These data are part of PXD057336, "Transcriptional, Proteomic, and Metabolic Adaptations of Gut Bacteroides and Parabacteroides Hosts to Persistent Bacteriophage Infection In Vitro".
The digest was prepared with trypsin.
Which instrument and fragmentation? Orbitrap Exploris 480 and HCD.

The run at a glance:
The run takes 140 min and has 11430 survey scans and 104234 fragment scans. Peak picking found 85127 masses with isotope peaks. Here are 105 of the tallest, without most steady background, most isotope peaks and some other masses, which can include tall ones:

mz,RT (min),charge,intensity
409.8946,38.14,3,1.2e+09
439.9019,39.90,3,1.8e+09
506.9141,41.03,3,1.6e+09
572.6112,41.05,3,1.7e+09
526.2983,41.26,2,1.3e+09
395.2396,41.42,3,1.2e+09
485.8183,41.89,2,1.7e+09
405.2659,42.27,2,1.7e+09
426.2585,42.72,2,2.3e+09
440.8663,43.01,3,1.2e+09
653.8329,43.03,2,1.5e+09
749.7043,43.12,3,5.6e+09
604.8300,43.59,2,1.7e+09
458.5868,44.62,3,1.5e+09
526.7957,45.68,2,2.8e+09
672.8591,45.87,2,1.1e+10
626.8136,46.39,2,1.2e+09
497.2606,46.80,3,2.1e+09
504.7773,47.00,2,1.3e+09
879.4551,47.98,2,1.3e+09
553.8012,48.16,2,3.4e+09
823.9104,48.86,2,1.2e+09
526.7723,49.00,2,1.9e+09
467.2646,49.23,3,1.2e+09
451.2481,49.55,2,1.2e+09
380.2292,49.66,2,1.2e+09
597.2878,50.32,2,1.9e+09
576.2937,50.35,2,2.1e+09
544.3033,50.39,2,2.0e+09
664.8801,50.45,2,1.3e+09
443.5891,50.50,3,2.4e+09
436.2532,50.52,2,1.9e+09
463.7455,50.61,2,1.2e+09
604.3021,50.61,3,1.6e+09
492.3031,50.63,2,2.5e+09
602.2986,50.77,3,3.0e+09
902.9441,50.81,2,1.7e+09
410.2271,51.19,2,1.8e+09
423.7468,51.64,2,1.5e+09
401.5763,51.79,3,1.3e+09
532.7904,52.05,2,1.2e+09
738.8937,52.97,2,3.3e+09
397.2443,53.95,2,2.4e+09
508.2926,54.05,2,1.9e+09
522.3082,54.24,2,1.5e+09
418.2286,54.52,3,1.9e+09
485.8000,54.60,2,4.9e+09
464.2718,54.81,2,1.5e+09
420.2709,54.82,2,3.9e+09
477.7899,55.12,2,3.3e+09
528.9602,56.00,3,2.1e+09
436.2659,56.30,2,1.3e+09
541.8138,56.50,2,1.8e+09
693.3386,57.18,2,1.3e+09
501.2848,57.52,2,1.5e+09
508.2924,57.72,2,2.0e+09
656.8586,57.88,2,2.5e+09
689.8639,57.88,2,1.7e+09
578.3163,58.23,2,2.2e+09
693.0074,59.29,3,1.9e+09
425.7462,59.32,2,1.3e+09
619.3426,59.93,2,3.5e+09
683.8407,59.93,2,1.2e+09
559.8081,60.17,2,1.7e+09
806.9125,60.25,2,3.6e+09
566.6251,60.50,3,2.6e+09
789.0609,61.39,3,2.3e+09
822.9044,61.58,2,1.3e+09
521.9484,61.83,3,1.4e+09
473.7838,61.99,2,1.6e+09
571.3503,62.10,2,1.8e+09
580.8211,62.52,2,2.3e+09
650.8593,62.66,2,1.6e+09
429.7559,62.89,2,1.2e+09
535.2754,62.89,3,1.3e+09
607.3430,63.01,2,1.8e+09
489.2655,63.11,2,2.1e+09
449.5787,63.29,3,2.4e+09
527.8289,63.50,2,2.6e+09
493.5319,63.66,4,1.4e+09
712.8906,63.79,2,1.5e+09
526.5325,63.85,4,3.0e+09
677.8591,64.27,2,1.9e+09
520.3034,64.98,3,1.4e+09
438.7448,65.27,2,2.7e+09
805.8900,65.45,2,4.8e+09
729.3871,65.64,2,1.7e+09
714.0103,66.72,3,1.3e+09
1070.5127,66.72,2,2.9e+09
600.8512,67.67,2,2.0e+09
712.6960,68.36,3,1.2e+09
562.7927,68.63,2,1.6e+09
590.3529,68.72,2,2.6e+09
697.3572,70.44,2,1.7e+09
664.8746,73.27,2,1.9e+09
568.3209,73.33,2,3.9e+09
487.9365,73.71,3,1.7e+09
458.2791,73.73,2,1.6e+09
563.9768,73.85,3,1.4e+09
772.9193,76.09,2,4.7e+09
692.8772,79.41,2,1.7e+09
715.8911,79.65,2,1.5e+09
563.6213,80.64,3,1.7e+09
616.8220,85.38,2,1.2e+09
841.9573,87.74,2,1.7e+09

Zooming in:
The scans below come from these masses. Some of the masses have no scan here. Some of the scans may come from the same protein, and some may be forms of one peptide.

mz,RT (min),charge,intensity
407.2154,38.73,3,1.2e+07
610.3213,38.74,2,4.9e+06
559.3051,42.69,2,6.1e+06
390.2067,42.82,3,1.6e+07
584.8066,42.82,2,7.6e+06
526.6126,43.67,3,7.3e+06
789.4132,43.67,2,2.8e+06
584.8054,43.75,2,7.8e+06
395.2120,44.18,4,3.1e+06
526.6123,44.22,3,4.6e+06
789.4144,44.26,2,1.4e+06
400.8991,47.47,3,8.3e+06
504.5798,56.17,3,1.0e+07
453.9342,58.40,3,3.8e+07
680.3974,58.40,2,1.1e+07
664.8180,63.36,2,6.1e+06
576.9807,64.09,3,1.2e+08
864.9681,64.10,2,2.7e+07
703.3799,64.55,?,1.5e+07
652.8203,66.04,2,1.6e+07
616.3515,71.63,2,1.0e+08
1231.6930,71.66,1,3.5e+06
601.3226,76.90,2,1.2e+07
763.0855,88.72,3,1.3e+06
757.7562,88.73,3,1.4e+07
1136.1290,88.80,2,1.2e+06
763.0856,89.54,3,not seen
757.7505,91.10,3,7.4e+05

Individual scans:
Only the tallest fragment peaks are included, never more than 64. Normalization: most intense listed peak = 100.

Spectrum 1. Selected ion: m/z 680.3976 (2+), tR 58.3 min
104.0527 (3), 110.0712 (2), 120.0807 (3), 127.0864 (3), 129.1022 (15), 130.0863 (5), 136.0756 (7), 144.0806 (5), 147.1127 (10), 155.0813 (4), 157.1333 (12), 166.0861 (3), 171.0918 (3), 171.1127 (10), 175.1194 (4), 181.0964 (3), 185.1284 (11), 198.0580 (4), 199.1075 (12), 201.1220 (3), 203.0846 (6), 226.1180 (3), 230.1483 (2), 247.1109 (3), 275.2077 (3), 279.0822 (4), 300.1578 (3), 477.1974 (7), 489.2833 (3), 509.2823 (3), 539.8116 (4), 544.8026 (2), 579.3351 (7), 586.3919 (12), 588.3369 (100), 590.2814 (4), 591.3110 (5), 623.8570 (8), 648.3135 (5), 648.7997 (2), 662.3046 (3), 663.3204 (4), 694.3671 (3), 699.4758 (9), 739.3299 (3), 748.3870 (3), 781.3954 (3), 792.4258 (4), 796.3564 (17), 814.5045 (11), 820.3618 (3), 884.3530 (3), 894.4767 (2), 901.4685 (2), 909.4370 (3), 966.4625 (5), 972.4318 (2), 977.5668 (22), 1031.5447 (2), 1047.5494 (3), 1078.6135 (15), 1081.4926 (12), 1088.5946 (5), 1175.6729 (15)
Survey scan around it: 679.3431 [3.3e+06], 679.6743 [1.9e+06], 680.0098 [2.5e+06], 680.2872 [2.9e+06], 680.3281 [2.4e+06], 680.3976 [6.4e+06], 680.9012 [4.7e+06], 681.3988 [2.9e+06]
Fragment assignments:
mz,ion
588.3369,y10²⁺
977.5668,y8
1078.6135,y9
1175.6729,y10
129.1022,y1-H2O
199.1075,int. PT
157.1333,a2
586.3919,y5
814.5045,y7
185.1284,b2
147.1127,y1
171.1127,int. PT-CO
699.4758,y6
623.8570,y11²⁺
579.3351,y10-H2O²⁺
136.0756,Imm-Y
477.1974,int. PTYD
130.0863,y1-NH3
539.8116,y9²⁺
590.2814,int. PTYDL
275.2077,y2
181.0964,int. PT-H2O
489.2833,y8²⁺
230.1483,int. TK
First choice: LAPTYDLPLTKK [0.99]
Looks chimeric with: VM[+15.9949]AVEPTDSPVLSGGAPGAHK (3+, m/z 679.34): b2 247.1109, y5 509.2823, y8 694.3671, y9 781.3954, y10 894.4767

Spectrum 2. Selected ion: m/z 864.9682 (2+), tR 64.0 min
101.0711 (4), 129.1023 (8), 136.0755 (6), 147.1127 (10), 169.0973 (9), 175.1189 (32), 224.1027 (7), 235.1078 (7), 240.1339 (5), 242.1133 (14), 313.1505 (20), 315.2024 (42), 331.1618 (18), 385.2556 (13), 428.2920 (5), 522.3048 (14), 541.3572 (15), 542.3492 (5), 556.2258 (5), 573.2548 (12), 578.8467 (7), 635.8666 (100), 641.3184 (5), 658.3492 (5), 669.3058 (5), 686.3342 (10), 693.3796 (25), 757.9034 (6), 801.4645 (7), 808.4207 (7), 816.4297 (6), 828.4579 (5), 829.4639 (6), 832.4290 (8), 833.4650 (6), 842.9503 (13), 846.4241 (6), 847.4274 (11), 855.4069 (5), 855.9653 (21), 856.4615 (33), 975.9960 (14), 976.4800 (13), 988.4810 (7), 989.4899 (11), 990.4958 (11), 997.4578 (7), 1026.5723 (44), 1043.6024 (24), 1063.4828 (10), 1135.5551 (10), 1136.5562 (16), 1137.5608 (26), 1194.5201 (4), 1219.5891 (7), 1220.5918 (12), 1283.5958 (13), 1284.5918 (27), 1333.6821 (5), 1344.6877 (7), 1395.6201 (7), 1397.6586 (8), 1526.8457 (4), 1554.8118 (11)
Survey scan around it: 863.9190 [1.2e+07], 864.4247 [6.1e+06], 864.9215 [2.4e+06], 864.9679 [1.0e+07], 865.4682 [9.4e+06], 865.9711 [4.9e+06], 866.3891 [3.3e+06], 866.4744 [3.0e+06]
Fragment assignments:
mz,ion
635.8666,y10²⁺
1026.5723,y8-NH3
856.4615,p-NH3²⁺
175.1189,y1
693.3796,y11²⁺
1043.6024,y8
855.9653,p-H2O²⁺
541.3572,y4
522.3048,y8²⁺
385.2556,y3
573.2548,b5
1554.8118,b13
686.3342,b6
1344.6877,b11
808.4207,y13²⁺
578.8467,y9²⁺
816.4297,y6-NH3
833.4650,y6
757.9034,y12²⁺
136.0755,Imm-Y
556.2258,b5-NH3
669.3058,b6-NH3
First choice: LTEDNLPIYERPIR [0.99]
Looks chimeric with: GTTAIM[+15.9949]FC[+57.0215]NTANLPAK (2+, m/z 863.42): y1 147.1127, y3 315.2024, b4 331.1618, y8 828.4579, y10 1135.5551

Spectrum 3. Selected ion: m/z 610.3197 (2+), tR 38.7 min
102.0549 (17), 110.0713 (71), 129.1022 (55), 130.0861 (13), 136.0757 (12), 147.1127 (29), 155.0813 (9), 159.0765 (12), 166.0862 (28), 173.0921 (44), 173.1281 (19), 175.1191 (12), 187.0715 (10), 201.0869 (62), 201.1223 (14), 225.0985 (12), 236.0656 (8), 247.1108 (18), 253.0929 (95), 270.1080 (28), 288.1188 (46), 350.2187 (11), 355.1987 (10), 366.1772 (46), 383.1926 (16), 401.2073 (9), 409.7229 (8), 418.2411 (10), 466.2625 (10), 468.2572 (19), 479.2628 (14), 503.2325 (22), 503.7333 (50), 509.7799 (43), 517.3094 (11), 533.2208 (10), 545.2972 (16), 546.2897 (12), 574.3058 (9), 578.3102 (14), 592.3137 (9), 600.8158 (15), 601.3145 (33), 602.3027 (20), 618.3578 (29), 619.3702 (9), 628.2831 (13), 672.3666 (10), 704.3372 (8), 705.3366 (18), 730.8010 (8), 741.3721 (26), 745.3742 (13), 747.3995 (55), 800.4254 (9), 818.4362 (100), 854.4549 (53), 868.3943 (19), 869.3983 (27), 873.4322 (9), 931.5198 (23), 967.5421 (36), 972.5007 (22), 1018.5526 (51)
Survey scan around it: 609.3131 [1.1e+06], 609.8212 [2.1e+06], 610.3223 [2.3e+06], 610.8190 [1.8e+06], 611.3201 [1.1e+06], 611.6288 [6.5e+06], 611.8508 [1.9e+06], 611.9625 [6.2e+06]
Fragment assignments:
mz,ion
253.0929,b2
110.0713,Imm-H
129.1022,y1-H2O
854.4549,y7
366.1772,b3
967.5421,y8
601.3145,p-H2O²⁺
147.1127,y1
741.3721,y6
468.2572,y4
479.2628,b4
130.0861,y1-NH3
628.2831,y5
225.0985,a2
First choice: DHIIIC[+57.0215]PSHK [0.90]
Looks chimeric with: AESLAETVRDK (2+, m/z 609.82): b2 201.0869, b3 288.1188, y3 418.2411, y4 517.3094, y5 618.3578, y6 747.3995, y7 818.4362, y8 931.5198, y9 1018.5526

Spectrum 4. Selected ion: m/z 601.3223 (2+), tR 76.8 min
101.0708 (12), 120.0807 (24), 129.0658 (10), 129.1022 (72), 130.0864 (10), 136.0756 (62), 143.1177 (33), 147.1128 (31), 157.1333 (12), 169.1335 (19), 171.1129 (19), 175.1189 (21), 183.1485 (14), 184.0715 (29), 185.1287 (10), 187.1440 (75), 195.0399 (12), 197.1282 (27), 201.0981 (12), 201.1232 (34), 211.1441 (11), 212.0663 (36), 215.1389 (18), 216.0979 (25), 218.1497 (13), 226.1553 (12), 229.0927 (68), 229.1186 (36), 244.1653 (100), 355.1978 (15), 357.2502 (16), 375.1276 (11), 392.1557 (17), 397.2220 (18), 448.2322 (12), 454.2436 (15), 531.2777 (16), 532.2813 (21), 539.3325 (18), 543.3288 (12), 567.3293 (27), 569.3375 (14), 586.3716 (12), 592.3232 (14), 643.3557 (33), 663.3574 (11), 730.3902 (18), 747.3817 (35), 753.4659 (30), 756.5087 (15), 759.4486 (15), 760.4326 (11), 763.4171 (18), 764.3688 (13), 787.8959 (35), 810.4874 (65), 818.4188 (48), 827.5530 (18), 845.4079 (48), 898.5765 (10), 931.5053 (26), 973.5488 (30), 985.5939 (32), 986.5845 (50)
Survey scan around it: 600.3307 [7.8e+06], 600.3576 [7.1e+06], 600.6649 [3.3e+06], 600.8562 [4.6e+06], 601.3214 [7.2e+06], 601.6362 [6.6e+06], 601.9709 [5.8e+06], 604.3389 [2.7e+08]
Fragment assignments:
mz,ion
244.1653,y2
129.1022,y1-H2O
229.0927,b2
810.4874,y7
136.0756,Imm-Y
212.0663,b2-NH3
147.1128,y1
973.5488,y8
753.4659,y6
397.2220,int. PIW
392.1557,b3
357.2502,y3
454.2436,int. GPIW
226.1553,y2-H2O
543.3288,y4
201.0981,a2
375.1276,b3-NH3
130.0864,y1-NH3
First choice: NNYGPIWIPK [0.99]
Looks chimeric with: IDSSDPEKIAGEIIC[+57.0215]R (3+, m/z 601.64): y1 175.1189, b2 229.1186, y3 448.2322, y6 747.3817, y7 818.4188, y8 931.5053

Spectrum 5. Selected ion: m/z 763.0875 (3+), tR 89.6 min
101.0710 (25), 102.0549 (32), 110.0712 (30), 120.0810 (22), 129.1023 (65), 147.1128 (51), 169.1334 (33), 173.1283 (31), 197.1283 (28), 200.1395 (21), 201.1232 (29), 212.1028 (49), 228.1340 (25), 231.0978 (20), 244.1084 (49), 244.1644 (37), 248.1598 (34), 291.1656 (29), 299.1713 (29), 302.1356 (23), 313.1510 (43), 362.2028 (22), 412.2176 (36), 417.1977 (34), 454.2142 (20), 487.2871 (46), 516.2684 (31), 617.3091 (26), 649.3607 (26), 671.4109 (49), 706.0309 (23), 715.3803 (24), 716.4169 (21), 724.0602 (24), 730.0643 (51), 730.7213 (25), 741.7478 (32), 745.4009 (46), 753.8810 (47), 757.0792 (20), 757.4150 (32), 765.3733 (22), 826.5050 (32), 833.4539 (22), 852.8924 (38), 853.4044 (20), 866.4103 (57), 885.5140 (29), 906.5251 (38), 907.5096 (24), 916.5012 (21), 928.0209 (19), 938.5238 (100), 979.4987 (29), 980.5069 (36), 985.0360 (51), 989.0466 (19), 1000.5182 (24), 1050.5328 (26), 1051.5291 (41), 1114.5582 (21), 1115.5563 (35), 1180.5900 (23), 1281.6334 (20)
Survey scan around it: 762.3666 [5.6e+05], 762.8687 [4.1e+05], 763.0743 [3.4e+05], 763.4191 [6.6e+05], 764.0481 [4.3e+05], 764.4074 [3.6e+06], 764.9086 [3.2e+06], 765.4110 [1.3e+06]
Fragment assignments:
mz,ion
938.5238,y17²⁺
129.1023,y1-H2O
730.0643,y20³⁺
147.1128,y1
671.4109,y6
313.1510,int. PNT
906.5251,y17-CH4SO²⁺
412.2176,b4
248.1598,y2
169.1334,a2
757.4150,p-NH3³⁺
110.0712,Imm-H
197.1283,b2
101.0710,Imm-Q
362.2028,y3
833.4539,y15²⁺
716.4169,y13²⁺
757.0792,p-H2O³⁺
989.0466,y18²⁺
First choice: VPNTPLSM[+15.9949]PLAQHTLPLVNTK [0.90]

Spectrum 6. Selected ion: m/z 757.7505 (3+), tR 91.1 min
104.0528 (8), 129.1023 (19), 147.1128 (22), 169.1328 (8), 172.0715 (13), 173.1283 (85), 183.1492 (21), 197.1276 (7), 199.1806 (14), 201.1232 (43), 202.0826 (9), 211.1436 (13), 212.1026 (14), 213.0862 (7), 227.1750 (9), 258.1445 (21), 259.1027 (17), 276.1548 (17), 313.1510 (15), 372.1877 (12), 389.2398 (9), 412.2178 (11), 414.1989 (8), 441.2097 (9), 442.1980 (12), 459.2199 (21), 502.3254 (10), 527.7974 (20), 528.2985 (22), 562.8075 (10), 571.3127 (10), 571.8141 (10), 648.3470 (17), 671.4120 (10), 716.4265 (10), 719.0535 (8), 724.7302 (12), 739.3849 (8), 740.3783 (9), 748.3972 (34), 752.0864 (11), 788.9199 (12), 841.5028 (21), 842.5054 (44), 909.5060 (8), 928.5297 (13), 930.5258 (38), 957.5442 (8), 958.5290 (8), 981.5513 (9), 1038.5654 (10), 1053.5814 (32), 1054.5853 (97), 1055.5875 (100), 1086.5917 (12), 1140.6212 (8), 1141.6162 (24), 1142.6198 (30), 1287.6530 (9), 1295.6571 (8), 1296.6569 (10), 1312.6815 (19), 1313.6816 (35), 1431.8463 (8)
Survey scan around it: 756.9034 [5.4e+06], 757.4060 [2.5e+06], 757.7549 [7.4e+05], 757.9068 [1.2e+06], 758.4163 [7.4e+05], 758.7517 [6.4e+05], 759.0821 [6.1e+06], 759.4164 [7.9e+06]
Relative to scan 5, this peptide measures about 16.01 Da lighter. The peaks in common include that scan's b2, b4, y1, y6 and y13²⁺. Moved by the same mass, divided by the ion's charge: that scan's y17²⁺ to 930.5258, y20³⁺ to 724.7302.
Fragment assignments:
mz,ion
930.5258,y17²⁺
147.1128,y1
129.1023,y1-H2O
724.7302,y20³⁺
1086.5917,y20²⁺
412.2178,b4
752.0864,p-NH3³⁺
671.4120,y6
716.4265,y13²⁺
104.0528,Imm-M
1431.8463,y13
169.1328,a2
197.1276,b2
First choice: VPNTPLSMPLAQHTLPLVNTK [0.90]
Looks chimeric with: SLGNSPDPLELIEK (2+, m/z 756.40): b2 201.1232, b3 258.1445, y2 276.1548, b4 372.1877, y3 389.2398, b5 459.2199, y4 502.3254, y7 841.5028, y9 1053.5814, y10 1140.6212

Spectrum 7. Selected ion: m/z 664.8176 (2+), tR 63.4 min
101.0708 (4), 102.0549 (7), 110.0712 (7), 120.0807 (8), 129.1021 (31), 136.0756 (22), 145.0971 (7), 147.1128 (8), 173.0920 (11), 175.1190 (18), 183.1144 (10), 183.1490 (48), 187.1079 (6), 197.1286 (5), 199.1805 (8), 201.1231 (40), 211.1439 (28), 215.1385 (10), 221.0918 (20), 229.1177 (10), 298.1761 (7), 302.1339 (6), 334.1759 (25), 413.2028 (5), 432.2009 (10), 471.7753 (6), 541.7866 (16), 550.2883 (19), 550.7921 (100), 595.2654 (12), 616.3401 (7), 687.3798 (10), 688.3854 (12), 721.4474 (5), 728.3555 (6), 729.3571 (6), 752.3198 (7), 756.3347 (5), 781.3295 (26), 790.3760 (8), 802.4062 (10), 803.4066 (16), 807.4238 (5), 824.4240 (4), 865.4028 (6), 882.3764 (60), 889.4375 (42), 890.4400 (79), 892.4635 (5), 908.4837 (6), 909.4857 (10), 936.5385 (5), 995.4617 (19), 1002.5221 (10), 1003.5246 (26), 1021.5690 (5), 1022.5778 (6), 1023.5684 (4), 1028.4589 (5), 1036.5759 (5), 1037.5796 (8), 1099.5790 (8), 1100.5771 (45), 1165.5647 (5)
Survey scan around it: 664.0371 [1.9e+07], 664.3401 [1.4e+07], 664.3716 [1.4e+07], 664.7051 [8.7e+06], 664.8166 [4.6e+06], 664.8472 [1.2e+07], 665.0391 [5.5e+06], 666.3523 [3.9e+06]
Fragment assignments:
mz,ion
882.3764,y7
781.3295,y6
334.1759,b3
136.0756,Imm-Y
221.0918,b2
995.4617,y8
175.1190,y1
595.2654,y4
432.2009,y3
102.0549,Imm-E
1165.5647,y10
First choice: YGLITGEYPC[+57.0215]R [0.99]
Looks chimeric with: EVPLSDAEQAIR (2+, m/z 664.35): b2 229.1177, y5 616.3401, y6 687.3798, y7 802.4062, y8 889.4375, y9 1002.5221, y10 1099.5790

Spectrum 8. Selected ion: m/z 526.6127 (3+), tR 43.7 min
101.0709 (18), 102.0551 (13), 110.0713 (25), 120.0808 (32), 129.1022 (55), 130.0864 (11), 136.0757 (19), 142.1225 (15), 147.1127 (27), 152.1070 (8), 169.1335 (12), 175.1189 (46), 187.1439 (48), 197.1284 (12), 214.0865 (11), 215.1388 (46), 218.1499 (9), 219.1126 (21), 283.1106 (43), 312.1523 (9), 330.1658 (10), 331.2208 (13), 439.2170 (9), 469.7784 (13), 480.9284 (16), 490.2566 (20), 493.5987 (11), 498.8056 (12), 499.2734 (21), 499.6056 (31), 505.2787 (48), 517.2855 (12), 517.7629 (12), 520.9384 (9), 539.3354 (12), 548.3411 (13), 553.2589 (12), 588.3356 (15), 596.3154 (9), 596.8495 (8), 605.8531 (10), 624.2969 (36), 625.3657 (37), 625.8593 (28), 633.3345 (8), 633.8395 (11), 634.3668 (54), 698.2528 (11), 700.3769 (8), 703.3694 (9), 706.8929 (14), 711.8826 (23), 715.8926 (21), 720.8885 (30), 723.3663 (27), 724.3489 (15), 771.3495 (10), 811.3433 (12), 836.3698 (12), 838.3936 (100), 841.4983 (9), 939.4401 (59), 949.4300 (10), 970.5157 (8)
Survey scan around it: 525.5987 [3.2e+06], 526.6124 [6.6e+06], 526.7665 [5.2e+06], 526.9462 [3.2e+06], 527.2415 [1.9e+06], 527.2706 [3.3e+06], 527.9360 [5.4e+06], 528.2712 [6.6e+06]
Fragment assignments:
mz,ion
634.3668,y11²⁺
505.2787,p-CH4SO³⁺
175.1189,y1
283.1106,a2
625.3657,y11-H2O²⁺
625.8593,y11-NH3²⁺
715.8926,y12²⁺
136.0757,Imm-Y
706.8929,y12-H2O²⁺
548.3411,y9²⁺
331.2208,y2
539.3354,y9-H2O²⁺
498.8056,y8²⁺
605.8531,y10²⁺
520.9384,p-NH3³⁺
312.1523,int. PVD
596.8495,y10-H2O²⁺
First choice: M[+15.9949]YGDVVVRPVDRR [0.99]
Looks chimeric with: LTDVANYEK (2+, m/z 526.77): y1 147.1127, b2 215.1388, b3 330.1658, y3 439.2170, y4 553.2589, y5 624.2969, y6 723.3663, y7 838.3936, y8 939.4401

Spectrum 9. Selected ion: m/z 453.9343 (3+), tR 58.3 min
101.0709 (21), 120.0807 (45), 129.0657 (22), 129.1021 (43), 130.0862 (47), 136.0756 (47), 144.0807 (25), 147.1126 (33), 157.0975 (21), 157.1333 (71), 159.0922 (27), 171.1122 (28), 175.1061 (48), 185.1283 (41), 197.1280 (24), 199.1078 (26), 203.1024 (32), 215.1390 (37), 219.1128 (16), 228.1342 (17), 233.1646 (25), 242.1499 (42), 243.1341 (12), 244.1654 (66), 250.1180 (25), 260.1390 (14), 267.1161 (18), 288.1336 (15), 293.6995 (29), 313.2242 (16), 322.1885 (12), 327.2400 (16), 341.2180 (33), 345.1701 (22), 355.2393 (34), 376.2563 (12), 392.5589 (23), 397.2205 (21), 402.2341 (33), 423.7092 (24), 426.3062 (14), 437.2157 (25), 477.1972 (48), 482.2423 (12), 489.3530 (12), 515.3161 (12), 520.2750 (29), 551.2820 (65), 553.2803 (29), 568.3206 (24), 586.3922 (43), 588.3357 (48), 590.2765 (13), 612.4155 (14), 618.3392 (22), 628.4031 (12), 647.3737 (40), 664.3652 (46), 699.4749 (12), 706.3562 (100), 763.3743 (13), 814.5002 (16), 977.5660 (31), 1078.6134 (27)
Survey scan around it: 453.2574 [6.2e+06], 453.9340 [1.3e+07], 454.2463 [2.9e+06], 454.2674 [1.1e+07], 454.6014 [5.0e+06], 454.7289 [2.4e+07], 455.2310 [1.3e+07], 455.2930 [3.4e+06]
The same neutral mass as scan 1, in a different charge state and at about the same time. The peaks in common include that scan's b2, y1, y5, y6, y7, y8, y9 and y10²⁺.
Fragment assignments:
mz,ion
157.1333,a2
588.3357,y10²⁺
477.1972,int. PTYD
130.0862,y1-NH3
136.0756,Imm-Y
129.1021,y1-H2O
586.3922,y5
185.1283,b2
147.1126,y1
977.5660,y8
293.6995,y5²⁺
1078.6134,y9
392.5589,y10³⁺
814.5002,y7
376.2563,y3
699.4749,y6
First choice: LAPTYDLPLTKK [0.99]

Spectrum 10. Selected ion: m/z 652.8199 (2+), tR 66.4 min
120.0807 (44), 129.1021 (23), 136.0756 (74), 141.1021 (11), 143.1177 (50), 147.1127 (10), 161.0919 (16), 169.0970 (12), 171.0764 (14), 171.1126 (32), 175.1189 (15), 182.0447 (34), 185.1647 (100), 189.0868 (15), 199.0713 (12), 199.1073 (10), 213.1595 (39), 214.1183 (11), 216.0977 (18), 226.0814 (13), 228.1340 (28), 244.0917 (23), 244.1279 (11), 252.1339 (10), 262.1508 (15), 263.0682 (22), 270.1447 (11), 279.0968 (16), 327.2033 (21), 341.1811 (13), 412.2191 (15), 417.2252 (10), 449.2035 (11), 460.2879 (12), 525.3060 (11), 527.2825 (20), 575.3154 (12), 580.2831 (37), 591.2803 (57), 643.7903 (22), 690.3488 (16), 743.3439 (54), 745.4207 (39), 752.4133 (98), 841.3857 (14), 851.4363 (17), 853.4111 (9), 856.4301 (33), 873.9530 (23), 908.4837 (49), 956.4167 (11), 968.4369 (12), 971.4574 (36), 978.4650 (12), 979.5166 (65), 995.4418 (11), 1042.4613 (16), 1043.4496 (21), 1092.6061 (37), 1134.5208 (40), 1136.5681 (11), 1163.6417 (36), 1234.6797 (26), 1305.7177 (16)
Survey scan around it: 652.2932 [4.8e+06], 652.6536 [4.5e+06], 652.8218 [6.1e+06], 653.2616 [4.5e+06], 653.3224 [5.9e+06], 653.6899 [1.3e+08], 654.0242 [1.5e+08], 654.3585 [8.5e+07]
Fragment assignments:
mz,ion
136.0756,Imm-Y
743.3439,y6
143.1177,a2
1134.5208,y9
580.2831,y5
971.4574,y8
856.4301,y7
171.1126,b2
175.1189,y1
449.2035,b4
First choice: AVYDLYYNAGR [0.99]
Looks chimeric with: IVNEPTAAALAYGIDKANK (3+, m/z 653.69): y1 147.1127, b2 213.1595, b3 327.2033, y4 460.2879, y5 575.3154, y7 745.4207, y8 908.4837, y9 979.5166, y10 1092.6061, y11 1163.6417, y12 1234.6797, y13 1305.7177

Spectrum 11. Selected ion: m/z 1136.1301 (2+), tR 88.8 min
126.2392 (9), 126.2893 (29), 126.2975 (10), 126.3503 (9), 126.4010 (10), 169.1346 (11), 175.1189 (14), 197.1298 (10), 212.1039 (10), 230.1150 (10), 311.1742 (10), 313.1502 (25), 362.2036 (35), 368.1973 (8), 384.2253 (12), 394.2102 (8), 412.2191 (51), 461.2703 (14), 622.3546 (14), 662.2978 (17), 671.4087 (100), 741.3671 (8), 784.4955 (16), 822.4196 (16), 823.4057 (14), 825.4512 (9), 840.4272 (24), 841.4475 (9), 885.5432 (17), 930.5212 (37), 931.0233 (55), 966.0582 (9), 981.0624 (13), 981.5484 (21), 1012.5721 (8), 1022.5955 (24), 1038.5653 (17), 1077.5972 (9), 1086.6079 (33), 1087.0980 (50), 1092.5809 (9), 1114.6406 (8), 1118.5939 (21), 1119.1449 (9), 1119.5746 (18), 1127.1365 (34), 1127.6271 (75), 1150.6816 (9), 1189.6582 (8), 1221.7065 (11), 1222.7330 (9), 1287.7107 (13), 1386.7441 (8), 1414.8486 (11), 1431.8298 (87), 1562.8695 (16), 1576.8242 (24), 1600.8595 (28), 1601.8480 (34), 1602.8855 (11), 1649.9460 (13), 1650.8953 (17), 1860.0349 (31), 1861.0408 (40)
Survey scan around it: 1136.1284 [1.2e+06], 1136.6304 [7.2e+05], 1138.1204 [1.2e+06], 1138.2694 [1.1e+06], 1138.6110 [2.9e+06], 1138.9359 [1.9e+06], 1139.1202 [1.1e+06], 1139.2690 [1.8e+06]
The same neutral mass as scan 6, in a different charge state, but 2 min earlier. Shared peaks include scan 6's b2, b4, y6, y13, y17²⁺ and y20²⁺.
Fragment assignments:
mz,ion
671.4087,y6
1431.8298,y13
1127.6271,p-NH3²⁺
931.0233,y17²⁺ 13C
412.2191,b4
1861.0408,y17 13C
930.5212,y17²⁺
362.2036,y3
1127.1365,p-H2O²⁺
1086.6079,y20²⁺
1860.0349,y17
1600.8595,b15
313.1502,int. PNT
840.4272,b8
1022.5955,y9
885.5432,y8
784.4955,y7
1562.8695,y14
822.4196,b8-H2O
461.2703,y4
622.3546,b6
823.4057,b8-NH3
981.0624,y18²⁺
384.2253,a4
1221.7065,y11
169.1346,a2
311.1742,b3
212.1039,int. PN
197.1298,b2
825.4512,y15²⁺
1077.5972,y20-H2O²⁺
1012.5721,b19²⁺
394.2102,b4-H2O
1386.7441,b13
First choice: VPNTPLSMPLAQHTLPLVNTK [0.99]

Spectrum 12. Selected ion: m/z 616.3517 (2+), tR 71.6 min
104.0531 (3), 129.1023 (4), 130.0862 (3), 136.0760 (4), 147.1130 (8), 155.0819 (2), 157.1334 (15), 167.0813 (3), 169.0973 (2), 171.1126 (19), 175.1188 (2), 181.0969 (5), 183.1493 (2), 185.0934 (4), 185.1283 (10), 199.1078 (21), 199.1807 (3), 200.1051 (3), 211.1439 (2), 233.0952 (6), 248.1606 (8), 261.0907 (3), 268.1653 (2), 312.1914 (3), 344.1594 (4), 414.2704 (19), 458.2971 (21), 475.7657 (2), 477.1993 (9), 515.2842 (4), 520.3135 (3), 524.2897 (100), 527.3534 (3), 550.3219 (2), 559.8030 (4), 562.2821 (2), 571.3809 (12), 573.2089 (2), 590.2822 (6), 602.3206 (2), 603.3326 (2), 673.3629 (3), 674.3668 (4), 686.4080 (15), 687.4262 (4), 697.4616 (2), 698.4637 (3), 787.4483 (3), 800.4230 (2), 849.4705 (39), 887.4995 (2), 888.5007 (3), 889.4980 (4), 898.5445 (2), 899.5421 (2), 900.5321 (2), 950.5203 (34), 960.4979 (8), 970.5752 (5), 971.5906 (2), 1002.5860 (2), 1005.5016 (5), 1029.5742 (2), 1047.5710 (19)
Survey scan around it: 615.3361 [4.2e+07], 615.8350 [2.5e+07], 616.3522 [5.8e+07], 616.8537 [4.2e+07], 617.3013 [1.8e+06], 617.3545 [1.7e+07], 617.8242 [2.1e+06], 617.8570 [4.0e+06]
Against scan 1, this peptide measures about 128.09 Da lighter. The peaks in common include that scan's b2 and y1. Moved by the same mass: that scan's y5 to 458.2971 (y4 here), y6 to 571.3809 (y5 here), y7 to 686.4080 (y6 here), y8 to 849.4705 (y7 here), y9 to 950.5203 (y8 here).
Fragment assignments:
mz,ion
524.2897,y9²⁺
849.4705,y7
950.5203,y8
199.1078,int. PT
458.2971,y4
171.1126,int. PT-CO
1047.5710,y9
157.1334,a2
686.4080,y6
571.3809,y5
185.1283,b2
477.1993,int. PTYD
147.1130,y1
248.1606,y2
590.2822,int. PTYDL
181.0969,int. PT-H2O
515.2842,y9-H2O²⁺
129.1023,y1-H2O
136.0760,Imm-Y
559.8030,y10²⁺
130.0862,y1-NH3
312.1914,int. PLT
183.1493,int. LP-CO
211.1439,int. LP
169.0973,int. AP
475.7657,y8²⁺
First choice: LAPTYDLPLTK [0.99]

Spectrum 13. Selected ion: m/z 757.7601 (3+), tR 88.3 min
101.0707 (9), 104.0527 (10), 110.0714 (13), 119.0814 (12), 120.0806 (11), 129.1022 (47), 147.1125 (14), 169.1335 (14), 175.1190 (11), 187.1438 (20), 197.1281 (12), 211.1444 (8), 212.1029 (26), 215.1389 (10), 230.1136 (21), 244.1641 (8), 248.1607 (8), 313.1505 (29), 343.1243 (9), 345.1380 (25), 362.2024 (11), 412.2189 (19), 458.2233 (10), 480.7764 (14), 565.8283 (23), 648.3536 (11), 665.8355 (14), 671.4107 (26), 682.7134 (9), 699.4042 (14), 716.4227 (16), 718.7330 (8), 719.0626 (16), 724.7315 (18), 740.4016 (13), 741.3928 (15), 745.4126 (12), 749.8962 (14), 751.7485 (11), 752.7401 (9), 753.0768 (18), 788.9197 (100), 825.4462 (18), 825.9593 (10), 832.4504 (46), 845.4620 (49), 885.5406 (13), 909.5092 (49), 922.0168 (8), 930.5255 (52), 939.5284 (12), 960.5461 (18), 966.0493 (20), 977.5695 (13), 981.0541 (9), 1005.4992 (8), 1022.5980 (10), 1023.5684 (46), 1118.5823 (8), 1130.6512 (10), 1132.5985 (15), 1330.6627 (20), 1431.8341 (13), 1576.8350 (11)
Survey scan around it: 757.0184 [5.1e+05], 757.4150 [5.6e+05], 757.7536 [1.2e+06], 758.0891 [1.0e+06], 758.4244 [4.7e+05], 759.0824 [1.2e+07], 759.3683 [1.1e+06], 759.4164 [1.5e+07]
Same neutral mass as scan 11, in a different charge state. Recurring here: that scan's y3, y6, y8, y9, y13, y15²⁺, y17²⁺ and y18²⁺.
Fragment assignments:
mz,ion
930.5255,y17²⁺
129.1022,y1-H2O
313.1505,int. PNT
671.4107,y6
412.2189,b4
724.7315,y20³⁺
825.4462,y15²⁺
716.4227,y13²⁺
147.1125,y1
169.1335,a2
110.0714,Imm-H
885.5406,y8
1431.8341,y13
197.1281,b2
751.7485,p-H2O³⁺
362.2024,y3
1022.5980,y9
104.0527,Imm-M
101.0707,Imm-Q
981.0541,y18²⁺
922.0168,y17-NH3²⁺
248.1607,y2
First choice: VPNTPLSMPLAQHTLPLVNTK [0.90]

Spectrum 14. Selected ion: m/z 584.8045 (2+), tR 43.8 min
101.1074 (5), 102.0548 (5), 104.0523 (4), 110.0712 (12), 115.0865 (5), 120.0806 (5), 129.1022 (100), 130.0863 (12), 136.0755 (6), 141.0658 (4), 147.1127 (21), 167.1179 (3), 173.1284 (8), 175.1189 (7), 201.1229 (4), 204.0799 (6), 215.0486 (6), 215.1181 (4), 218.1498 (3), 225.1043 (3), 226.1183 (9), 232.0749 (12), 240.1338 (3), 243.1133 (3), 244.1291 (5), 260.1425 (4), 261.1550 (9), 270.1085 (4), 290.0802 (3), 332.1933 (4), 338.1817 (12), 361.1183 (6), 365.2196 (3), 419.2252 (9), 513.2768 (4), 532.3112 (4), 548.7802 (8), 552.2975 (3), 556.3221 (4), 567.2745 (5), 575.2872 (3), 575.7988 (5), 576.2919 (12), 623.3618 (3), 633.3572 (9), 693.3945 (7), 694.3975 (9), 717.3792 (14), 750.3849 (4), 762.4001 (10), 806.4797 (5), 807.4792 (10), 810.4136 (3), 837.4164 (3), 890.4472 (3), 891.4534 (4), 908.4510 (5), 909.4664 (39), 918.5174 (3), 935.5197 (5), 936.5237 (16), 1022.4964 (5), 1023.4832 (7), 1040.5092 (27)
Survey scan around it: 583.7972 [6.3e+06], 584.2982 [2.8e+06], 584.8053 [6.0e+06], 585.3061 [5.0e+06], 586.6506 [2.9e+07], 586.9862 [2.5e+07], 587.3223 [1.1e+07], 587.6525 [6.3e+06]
Fragment assignments:
mz,ion
129.1022,y1-H2O
909.4664,y8
1040.5092,y9
147.1127,y1
130.0863,y1-NH3
576.2919,p-NH3²⁺
762.4001,y7
633.3572,y6
419.2252,y4
261.1550,y2
1023.4832,y9-NH3
1022.4964,b9
102.0548,Imm-E
101.1074,a1
575.7988,p-H2O²⁺
120.0806,Imm-F
244.1291,y2-NH3
908.4510,b8
260.1425,b2
104.0523,Imm-M
332.1933,y3
891.4534,y8-H2O
750.3849,b6
532.3112,y5
837.4164,b7
243.1133,b2-NH3
890.4472,b8-H2O
First choice: KMFETLSANK [0.99]

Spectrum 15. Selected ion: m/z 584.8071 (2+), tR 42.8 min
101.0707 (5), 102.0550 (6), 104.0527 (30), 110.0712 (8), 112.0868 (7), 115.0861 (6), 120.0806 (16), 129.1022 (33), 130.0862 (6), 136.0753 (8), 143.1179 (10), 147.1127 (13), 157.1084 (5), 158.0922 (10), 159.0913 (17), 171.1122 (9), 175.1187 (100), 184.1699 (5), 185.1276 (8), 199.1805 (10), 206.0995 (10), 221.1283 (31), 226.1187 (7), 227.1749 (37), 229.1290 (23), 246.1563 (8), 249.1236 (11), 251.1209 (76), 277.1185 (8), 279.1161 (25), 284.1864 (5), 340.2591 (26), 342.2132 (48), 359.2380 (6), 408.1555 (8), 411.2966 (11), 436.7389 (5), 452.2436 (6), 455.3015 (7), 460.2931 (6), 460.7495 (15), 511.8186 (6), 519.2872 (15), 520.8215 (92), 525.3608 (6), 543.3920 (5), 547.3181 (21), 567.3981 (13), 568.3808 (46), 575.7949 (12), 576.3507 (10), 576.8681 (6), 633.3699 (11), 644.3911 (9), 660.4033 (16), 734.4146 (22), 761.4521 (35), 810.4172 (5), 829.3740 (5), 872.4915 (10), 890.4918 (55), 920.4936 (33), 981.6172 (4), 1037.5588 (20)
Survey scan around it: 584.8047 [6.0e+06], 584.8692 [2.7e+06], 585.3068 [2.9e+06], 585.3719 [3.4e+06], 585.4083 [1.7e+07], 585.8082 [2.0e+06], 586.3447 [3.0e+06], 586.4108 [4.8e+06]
Fragment assignments:
mz,ion
251.1209,a2
890.4918,y8
761.4521,y7
129.1022,y1-H2O
104.0527,Imm-M
279.1161,b2
547.3181,y5
1037.5588,y9
660.4033,y6
120.0806,Imm-F
519.2872,y9²⁺
147.1127,y1
575.7949,p-H2O²⁺
872.4915,y8-H2O
408.1555,b3
460.2931,y4
102.0550,Imm-E
130.0862,y1-NH3
436.7389,y8-H2O²⁺
First choice: MFETLSANKK [0.99]

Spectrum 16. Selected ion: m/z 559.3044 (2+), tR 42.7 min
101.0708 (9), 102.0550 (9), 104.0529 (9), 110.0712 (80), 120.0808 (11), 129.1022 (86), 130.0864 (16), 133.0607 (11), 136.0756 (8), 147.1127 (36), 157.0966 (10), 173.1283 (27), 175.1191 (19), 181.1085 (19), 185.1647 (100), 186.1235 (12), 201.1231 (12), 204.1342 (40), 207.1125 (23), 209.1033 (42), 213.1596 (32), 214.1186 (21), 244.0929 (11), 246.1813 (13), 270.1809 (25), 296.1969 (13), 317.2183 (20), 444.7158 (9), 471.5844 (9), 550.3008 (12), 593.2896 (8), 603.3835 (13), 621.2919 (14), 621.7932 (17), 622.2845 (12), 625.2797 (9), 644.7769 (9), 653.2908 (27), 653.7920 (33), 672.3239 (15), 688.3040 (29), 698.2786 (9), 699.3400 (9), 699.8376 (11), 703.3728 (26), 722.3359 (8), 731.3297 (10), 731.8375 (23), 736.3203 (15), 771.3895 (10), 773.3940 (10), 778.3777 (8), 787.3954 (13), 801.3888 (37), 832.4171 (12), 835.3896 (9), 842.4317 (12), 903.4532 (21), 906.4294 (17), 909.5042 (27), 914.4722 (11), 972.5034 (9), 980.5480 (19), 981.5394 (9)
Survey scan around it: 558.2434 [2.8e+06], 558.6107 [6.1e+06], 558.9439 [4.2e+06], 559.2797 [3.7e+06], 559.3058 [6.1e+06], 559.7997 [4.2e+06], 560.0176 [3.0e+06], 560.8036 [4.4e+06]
Fragment assignments:
mz,ion
129.1022,y1-H2O
110.0712,Imm-H
209.1033,b2
204.1342,y2
801.3888,b8
147.1127,y1
688.3040,b7
909.5042,y9
317.2183,y3
980.5480,y10
181.1085,a2
130.0864,y1-NH3
186.1235,y2-H2O
550.3008,p-H2O²⁺
914.4722,b9
773.3940,a8
136.0756,Imm-Y
First choice: HAGYSTAIIGK [0.99]
Looks chimeric with: VIGVGGGGGNAVNHM[+15.9949]YR (3+, m/z 558.61): y1 175.1191, b2 213.1596, b3 270.1809, y5 736.3203, y6 835.3896, y7 906.4294

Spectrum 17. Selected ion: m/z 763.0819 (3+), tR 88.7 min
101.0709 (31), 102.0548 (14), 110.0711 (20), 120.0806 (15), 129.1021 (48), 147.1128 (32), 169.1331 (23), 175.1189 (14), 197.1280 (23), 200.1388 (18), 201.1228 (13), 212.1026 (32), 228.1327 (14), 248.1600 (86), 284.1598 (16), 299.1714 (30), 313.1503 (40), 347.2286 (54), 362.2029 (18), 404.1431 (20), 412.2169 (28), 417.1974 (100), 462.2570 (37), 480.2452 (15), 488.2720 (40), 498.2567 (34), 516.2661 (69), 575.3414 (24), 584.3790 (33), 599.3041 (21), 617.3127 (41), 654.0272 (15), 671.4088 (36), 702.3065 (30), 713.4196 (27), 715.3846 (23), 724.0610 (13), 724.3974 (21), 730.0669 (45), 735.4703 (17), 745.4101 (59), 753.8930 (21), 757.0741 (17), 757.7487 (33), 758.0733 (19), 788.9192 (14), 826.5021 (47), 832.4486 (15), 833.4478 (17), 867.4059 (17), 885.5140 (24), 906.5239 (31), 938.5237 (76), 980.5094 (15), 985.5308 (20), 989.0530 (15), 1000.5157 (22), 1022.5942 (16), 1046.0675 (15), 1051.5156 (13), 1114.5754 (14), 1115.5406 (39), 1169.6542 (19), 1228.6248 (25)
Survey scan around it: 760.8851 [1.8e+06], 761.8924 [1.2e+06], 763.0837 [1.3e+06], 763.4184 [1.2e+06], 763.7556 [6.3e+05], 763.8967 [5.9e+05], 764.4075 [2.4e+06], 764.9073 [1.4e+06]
The same precursor as scan 5. Shared peaks include scan 5's y1, y2, y3, y6, y15²⁺, y17²⁺, y18²⁺ and y20³⁺.
Fragment assignments:
mz,ion
248.1600,y2
938.5237,y17²⁺
129.1021,y1-H2O
730.0669,y20³⁺
313.1503,int. PNT
671.4088,y6
147.1128,y1
906.5239,y17-CH4SO²⁺
101.0709,Imm-Q
412.2169,b4
169.1331,a2
197.1280,b2
110.0711,Imm-H
362.2029,y3
833.4478,y15²⁺
757.0741,p-H2O³⁺
1022.5942,y9
989.0530,y18²⁺
1046.0675,y19²⁺
First choice: VPNTPLSM[+15.9949]PLAQHTLPLVNTK [0.90]

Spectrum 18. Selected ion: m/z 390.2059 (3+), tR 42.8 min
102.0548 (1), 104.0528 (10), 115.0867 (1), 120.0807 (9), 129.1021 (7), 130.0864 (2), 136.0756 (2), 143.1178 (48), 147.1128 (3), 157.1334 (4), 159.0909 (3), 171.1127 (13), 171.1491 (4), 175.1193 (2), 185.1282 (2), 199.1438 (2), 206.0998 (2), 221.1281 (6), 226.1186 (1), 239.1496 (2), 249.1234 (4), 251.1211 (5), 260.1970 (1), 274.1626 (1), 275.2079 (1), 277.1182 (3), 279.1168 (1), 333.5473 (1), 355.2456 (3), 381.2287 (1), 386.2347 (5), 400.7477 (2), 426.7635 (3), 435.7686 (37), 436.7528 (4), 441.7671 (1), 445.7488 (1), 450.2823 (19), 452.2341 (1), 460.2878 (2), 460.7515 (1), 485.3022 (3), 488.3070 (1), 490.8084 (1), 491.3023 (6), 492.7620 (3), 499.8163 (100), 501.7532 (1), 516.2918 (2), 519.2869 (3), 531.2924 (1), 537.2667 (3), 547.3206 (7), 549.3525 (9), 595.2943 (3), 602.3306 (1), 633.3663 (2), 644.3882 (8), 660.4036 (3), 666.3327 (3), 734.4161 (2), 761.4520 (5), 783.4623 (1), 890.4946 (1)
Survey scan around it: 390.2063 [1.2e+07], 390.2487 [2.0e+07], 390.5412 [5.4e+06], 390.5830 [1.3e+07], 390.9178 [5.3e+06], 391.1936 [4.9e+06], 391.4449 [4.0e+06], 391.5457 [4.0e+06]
The same neutral mass as scan 15, in a different charge state and at about the same time. The peaks in common include that scan's b2, y1, y4, y5, y6, y7, y8 and y9²⁺.
Fragment assignments:
mz,ion
104.0528,Imm-M
120.0807,Imm-F
129.1021,y1-H2O
547.3206,y5
761.4520,y7
251.1211,a2
147.1128,y1
519.2869,y9²⁺
660.4036,y6
460.2878,y4
130.0864,y1-NH3
102.0548,Imm-E
890.4946,y8
274.1626,y5²⁺
445.7488,y8²⁺
279.1168,b2
381.2287,y7²⁺
275.2079,y2
First choice: MFETLSANKK [0.99]

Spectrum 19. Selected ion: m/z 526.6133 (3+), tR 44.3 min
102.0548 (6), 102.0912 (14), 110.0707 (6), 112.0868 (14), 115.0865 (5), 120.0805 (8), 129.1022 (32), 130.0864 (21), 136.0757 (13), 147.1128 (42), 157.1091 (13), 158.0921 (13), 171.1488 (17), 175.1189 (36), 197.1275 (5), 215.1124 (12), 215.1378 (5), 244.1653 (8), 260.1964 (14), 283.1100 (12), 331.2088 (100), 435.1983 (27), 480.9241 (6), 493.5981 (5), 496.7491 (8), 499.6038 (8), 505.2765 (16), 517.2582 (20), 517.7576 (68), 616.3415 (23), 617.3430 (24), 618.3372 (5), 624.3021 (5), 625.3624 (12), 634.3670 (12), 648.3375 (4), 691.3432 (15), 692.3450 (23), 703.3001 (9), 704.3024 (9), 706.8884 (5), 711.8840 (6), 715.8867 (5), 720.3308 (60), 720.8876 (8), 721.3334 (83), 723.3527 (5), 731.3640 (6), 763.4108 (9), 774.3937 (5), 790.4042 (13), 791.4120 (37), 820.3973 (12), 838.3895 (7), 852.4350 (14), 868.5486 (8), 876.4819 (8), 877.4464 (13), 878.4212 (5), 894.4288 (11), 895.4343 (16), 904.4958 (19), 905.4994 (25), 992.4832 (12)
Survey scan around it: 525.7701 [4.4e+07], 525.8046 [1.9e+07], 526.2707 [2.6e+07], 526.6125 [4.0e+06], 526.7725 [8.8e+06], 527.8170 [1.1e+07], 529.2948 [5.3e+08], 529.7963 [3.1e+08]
Same precursor as scan 8. Shared peaks include that scan's y1, y11²⁺ and y12²⁺.
Fragment assignments:
mz,ion
175.1189,y1
517.2582,b9²⁺
505.2765,p-CH4SO³⁺
112.0868,Imm-R-NH3
136.0757,Imm-Y
158.0921,y1-NH3
157.1091,y1-H2O
215.1124,y3-NH3²⁺
625.3624,y11-H2O²⁺
283.1100,a2
634.3670,y11²⁺
715.8867,y12²⁺
706.8884,y12-H2O²⁺
624.3021,b11²⁺
First choice: M[+15.9949]YGDVVVRPVDRR [0.90]
Looks chimeric with: RYDLGDVGR (2+, m/z 525.77): y3 331.2088, b3 435.1983, y6 616.3415, b6 720.3308, y7 731.3640, y8 894.4288

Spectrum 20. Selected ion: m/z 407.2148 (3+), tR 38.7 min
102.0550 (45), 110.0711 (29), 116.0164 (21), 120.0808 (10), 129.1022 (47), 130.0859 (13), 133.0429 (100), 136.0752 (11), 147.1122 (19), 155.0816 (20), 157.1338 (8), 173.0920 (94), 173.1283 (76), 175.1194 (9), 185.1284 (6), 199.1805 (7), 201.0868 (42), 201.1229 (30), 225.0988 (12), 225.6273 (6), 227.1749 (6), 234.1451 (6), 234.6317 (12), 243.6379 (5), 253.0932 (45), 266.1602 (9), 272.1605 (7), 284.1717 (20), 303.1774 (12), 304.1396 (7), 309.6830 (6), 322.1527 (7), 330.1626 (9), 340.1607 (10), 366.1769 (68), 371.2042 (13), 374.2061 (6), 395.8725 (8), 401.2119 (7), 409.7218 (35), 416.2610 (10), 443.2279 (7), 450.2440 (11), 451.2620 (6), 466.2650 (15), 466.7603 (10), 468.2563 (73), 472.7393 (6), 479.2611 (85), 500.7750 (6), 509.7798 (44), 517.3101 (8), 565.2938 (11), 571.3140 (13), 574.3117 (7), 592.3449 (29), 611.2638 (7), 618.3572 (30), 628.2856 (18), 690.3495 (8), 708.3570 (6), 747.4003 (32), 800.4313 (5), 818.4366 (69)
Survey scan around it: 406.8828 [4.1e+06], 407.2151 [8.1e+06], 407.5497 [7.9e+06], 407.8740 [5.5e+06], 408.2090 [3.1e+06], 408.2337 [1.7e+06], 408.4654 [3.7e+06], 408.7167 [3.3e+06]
Same neutral mass as scan 3, in a different charge state and at about the same time. The peaks in common include scan 3's b2, b3, b4, y1, y4 and y5.
Fragment assignments:
mz,ion
133.0429,Imm-C(cam)
479.2611,b4
468.2563,y4
366.1769,b3
129.1022,y1-H2O
253.0932,b2
110.0711,Imm-H
592.3449,b5
284.1717,y2
147.1122,y1
628.2856,y5
130.0859,y1-NH3
371.2042,y3
234.6317,y4²⁺
225.0988,a2
450.2440,y4-H2O
266.1602,y2-H2O
611.2638,y5-NH3
322.1527,int. PSH
401.2119,p-H2O³⁺
304.1396,int. PSH-H2O
225.6273,y4-H2O²⁺
First choice: DHIIIC[+57.0215]PSHK [0.99]

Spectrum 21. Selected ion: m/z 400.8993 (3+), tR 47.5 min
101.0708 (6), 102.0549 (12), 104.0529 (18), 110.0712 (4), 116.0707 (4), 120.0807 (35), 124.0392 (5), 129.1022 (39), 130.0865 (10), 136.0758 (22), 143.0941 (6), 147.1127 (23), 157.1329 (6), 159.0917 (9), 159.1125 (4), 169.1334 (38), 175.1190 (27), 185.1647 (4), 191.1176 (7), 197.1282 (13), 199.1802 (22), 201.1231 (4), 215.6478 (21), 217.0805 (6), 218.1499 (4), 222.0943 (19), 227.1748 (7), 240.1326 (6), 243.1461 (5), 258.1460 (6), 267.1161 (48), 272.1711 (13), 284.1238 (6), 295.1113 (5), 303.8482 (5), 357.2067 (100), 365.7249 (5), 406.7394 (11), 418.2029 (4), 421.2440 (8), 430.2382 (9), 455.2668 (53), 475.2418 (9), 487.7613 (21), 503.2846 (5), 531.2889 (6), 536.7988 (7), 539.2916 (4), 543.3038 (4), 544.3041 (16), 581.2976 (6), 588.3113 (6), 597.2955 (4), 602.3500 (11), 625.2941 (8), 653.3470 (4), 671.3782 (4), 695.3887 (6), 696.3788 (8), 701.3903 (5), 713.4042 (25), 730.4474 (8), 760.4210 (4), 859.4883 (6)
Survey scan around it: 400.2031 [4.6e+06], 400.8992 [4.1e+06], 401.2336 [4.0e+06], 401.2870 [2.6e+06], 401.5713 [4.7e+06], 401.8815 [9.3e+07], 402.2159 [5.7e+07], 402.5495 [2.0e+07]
Fragment assignments:
mz,ion
129.1022,y1-H2O
147.1127,y1
199.1802,a2
487.7613,y8²⁺
544.3041,y9²⁺
102.0549,Imm-E
602.3500,y5
130.0865,y1-NH3
730.4474,y6
421.2440,y7-H2O²⁺
227.1748,b2
258.1460,y2-H2O
859.4883,y7
503.2846,y4
365.7249,y6²⁺
First choice: LLDEKVNIEK [0.99]

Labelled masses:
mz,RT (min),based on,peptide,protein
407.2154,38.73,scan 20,DHIIIC[+57.0215]PSHK,Arylsulfatase (A0AAQ0RSC1)
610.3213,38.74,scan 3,DHIIIC[+57.0215]PSHK,Arylsulfatase (A0AAQ0RSC1)
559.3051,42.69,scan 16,HAGYSTAIIGK,Arylsulfatase (A0AAQ0RSC1)
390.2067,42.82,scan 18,MFETLSANKK,lepB
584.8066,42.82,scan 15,MFETLSANKK,lepB
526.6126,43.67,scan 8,M[+15.9949]YGDVVVRPVDRR,lepB
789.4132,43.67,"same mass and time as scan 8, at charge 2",M[+15.9949]YGDVVVRPVDRR,lepB
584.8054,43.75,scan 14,KMFETLSANK,lepB
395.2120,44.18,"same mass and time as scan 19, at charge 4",M[+15.9949]YGDVVVRPVDRR,lepB
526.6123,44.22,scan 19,M[+15.9949]YGDVVVRPVDRR,lepB
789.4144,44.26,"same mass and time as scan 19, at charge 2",M[+15.9949]YGDVVVRPVDRR,lepB
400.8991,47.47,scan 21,LLDEKVNIEK,Arylsulfatase (A0AAQ0RSC1)
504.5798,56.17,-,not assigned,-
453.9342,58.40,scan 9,LAPTYDLPLTKK,lepB
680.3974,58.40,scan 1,LAPTYDLPLTKK,lepB
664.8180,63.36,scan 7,YGLITGEYPC[+57.0215]R,Arylsulfatase (A0AAQ0RSC1)
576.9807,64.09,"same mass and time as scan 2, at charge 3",LTEDNLPIYERPIR,lepB
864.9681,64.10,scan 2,LTEDNLPIYERPIR,lepB
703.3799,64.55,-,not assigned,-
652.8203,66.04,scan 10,AVYDLYYNAGR,lepB
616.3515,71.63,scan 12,LAPTYDLPLTK,lepB
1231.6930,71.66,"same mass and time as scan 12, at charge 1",LAPTYDLPLTK,lepB
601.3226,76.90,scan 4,NNYGPIWIPK,lepB
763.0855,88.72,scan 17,VPNTPLSM[+15.9949]PLAQHTLPLVNTK,lepB
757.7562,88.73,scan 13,VPNTPLSMPLAQHTLPLVNTK,lepB
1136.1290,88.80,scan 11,VPNTPLSMPLAQHTLPLVNTK,lepB
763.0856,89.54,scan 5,VPNTPLSM[+15.9949]PLAQHTLPLVNTK,lepB
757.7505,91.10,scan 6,VPNTPLSMPLAQHTLPLVNTK,lepB

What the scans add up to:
- Scans 1, 2, 4, 5, 6, 8, 9, 10, 11, 12, 13, 14, 15, 17, 18 and 19: 9 peptides of Signal peptidase I (lepB, A0A3E4KRK3, Bacteroides intestinalis). These scans cover residues 116-136, 208-218, 227-239, 325-346, 374-383 and 390-403 of its 490 residues.
- Scans 3, 7, 16, 20 and 21: 4 peptides of Arylsulfatase (DWX27_16320, A0AAQ0RSC1, Bacteroides intestinalis). These scans cover residues 85-95, 123-133, 407-416 and 504-513 of its 517 residues.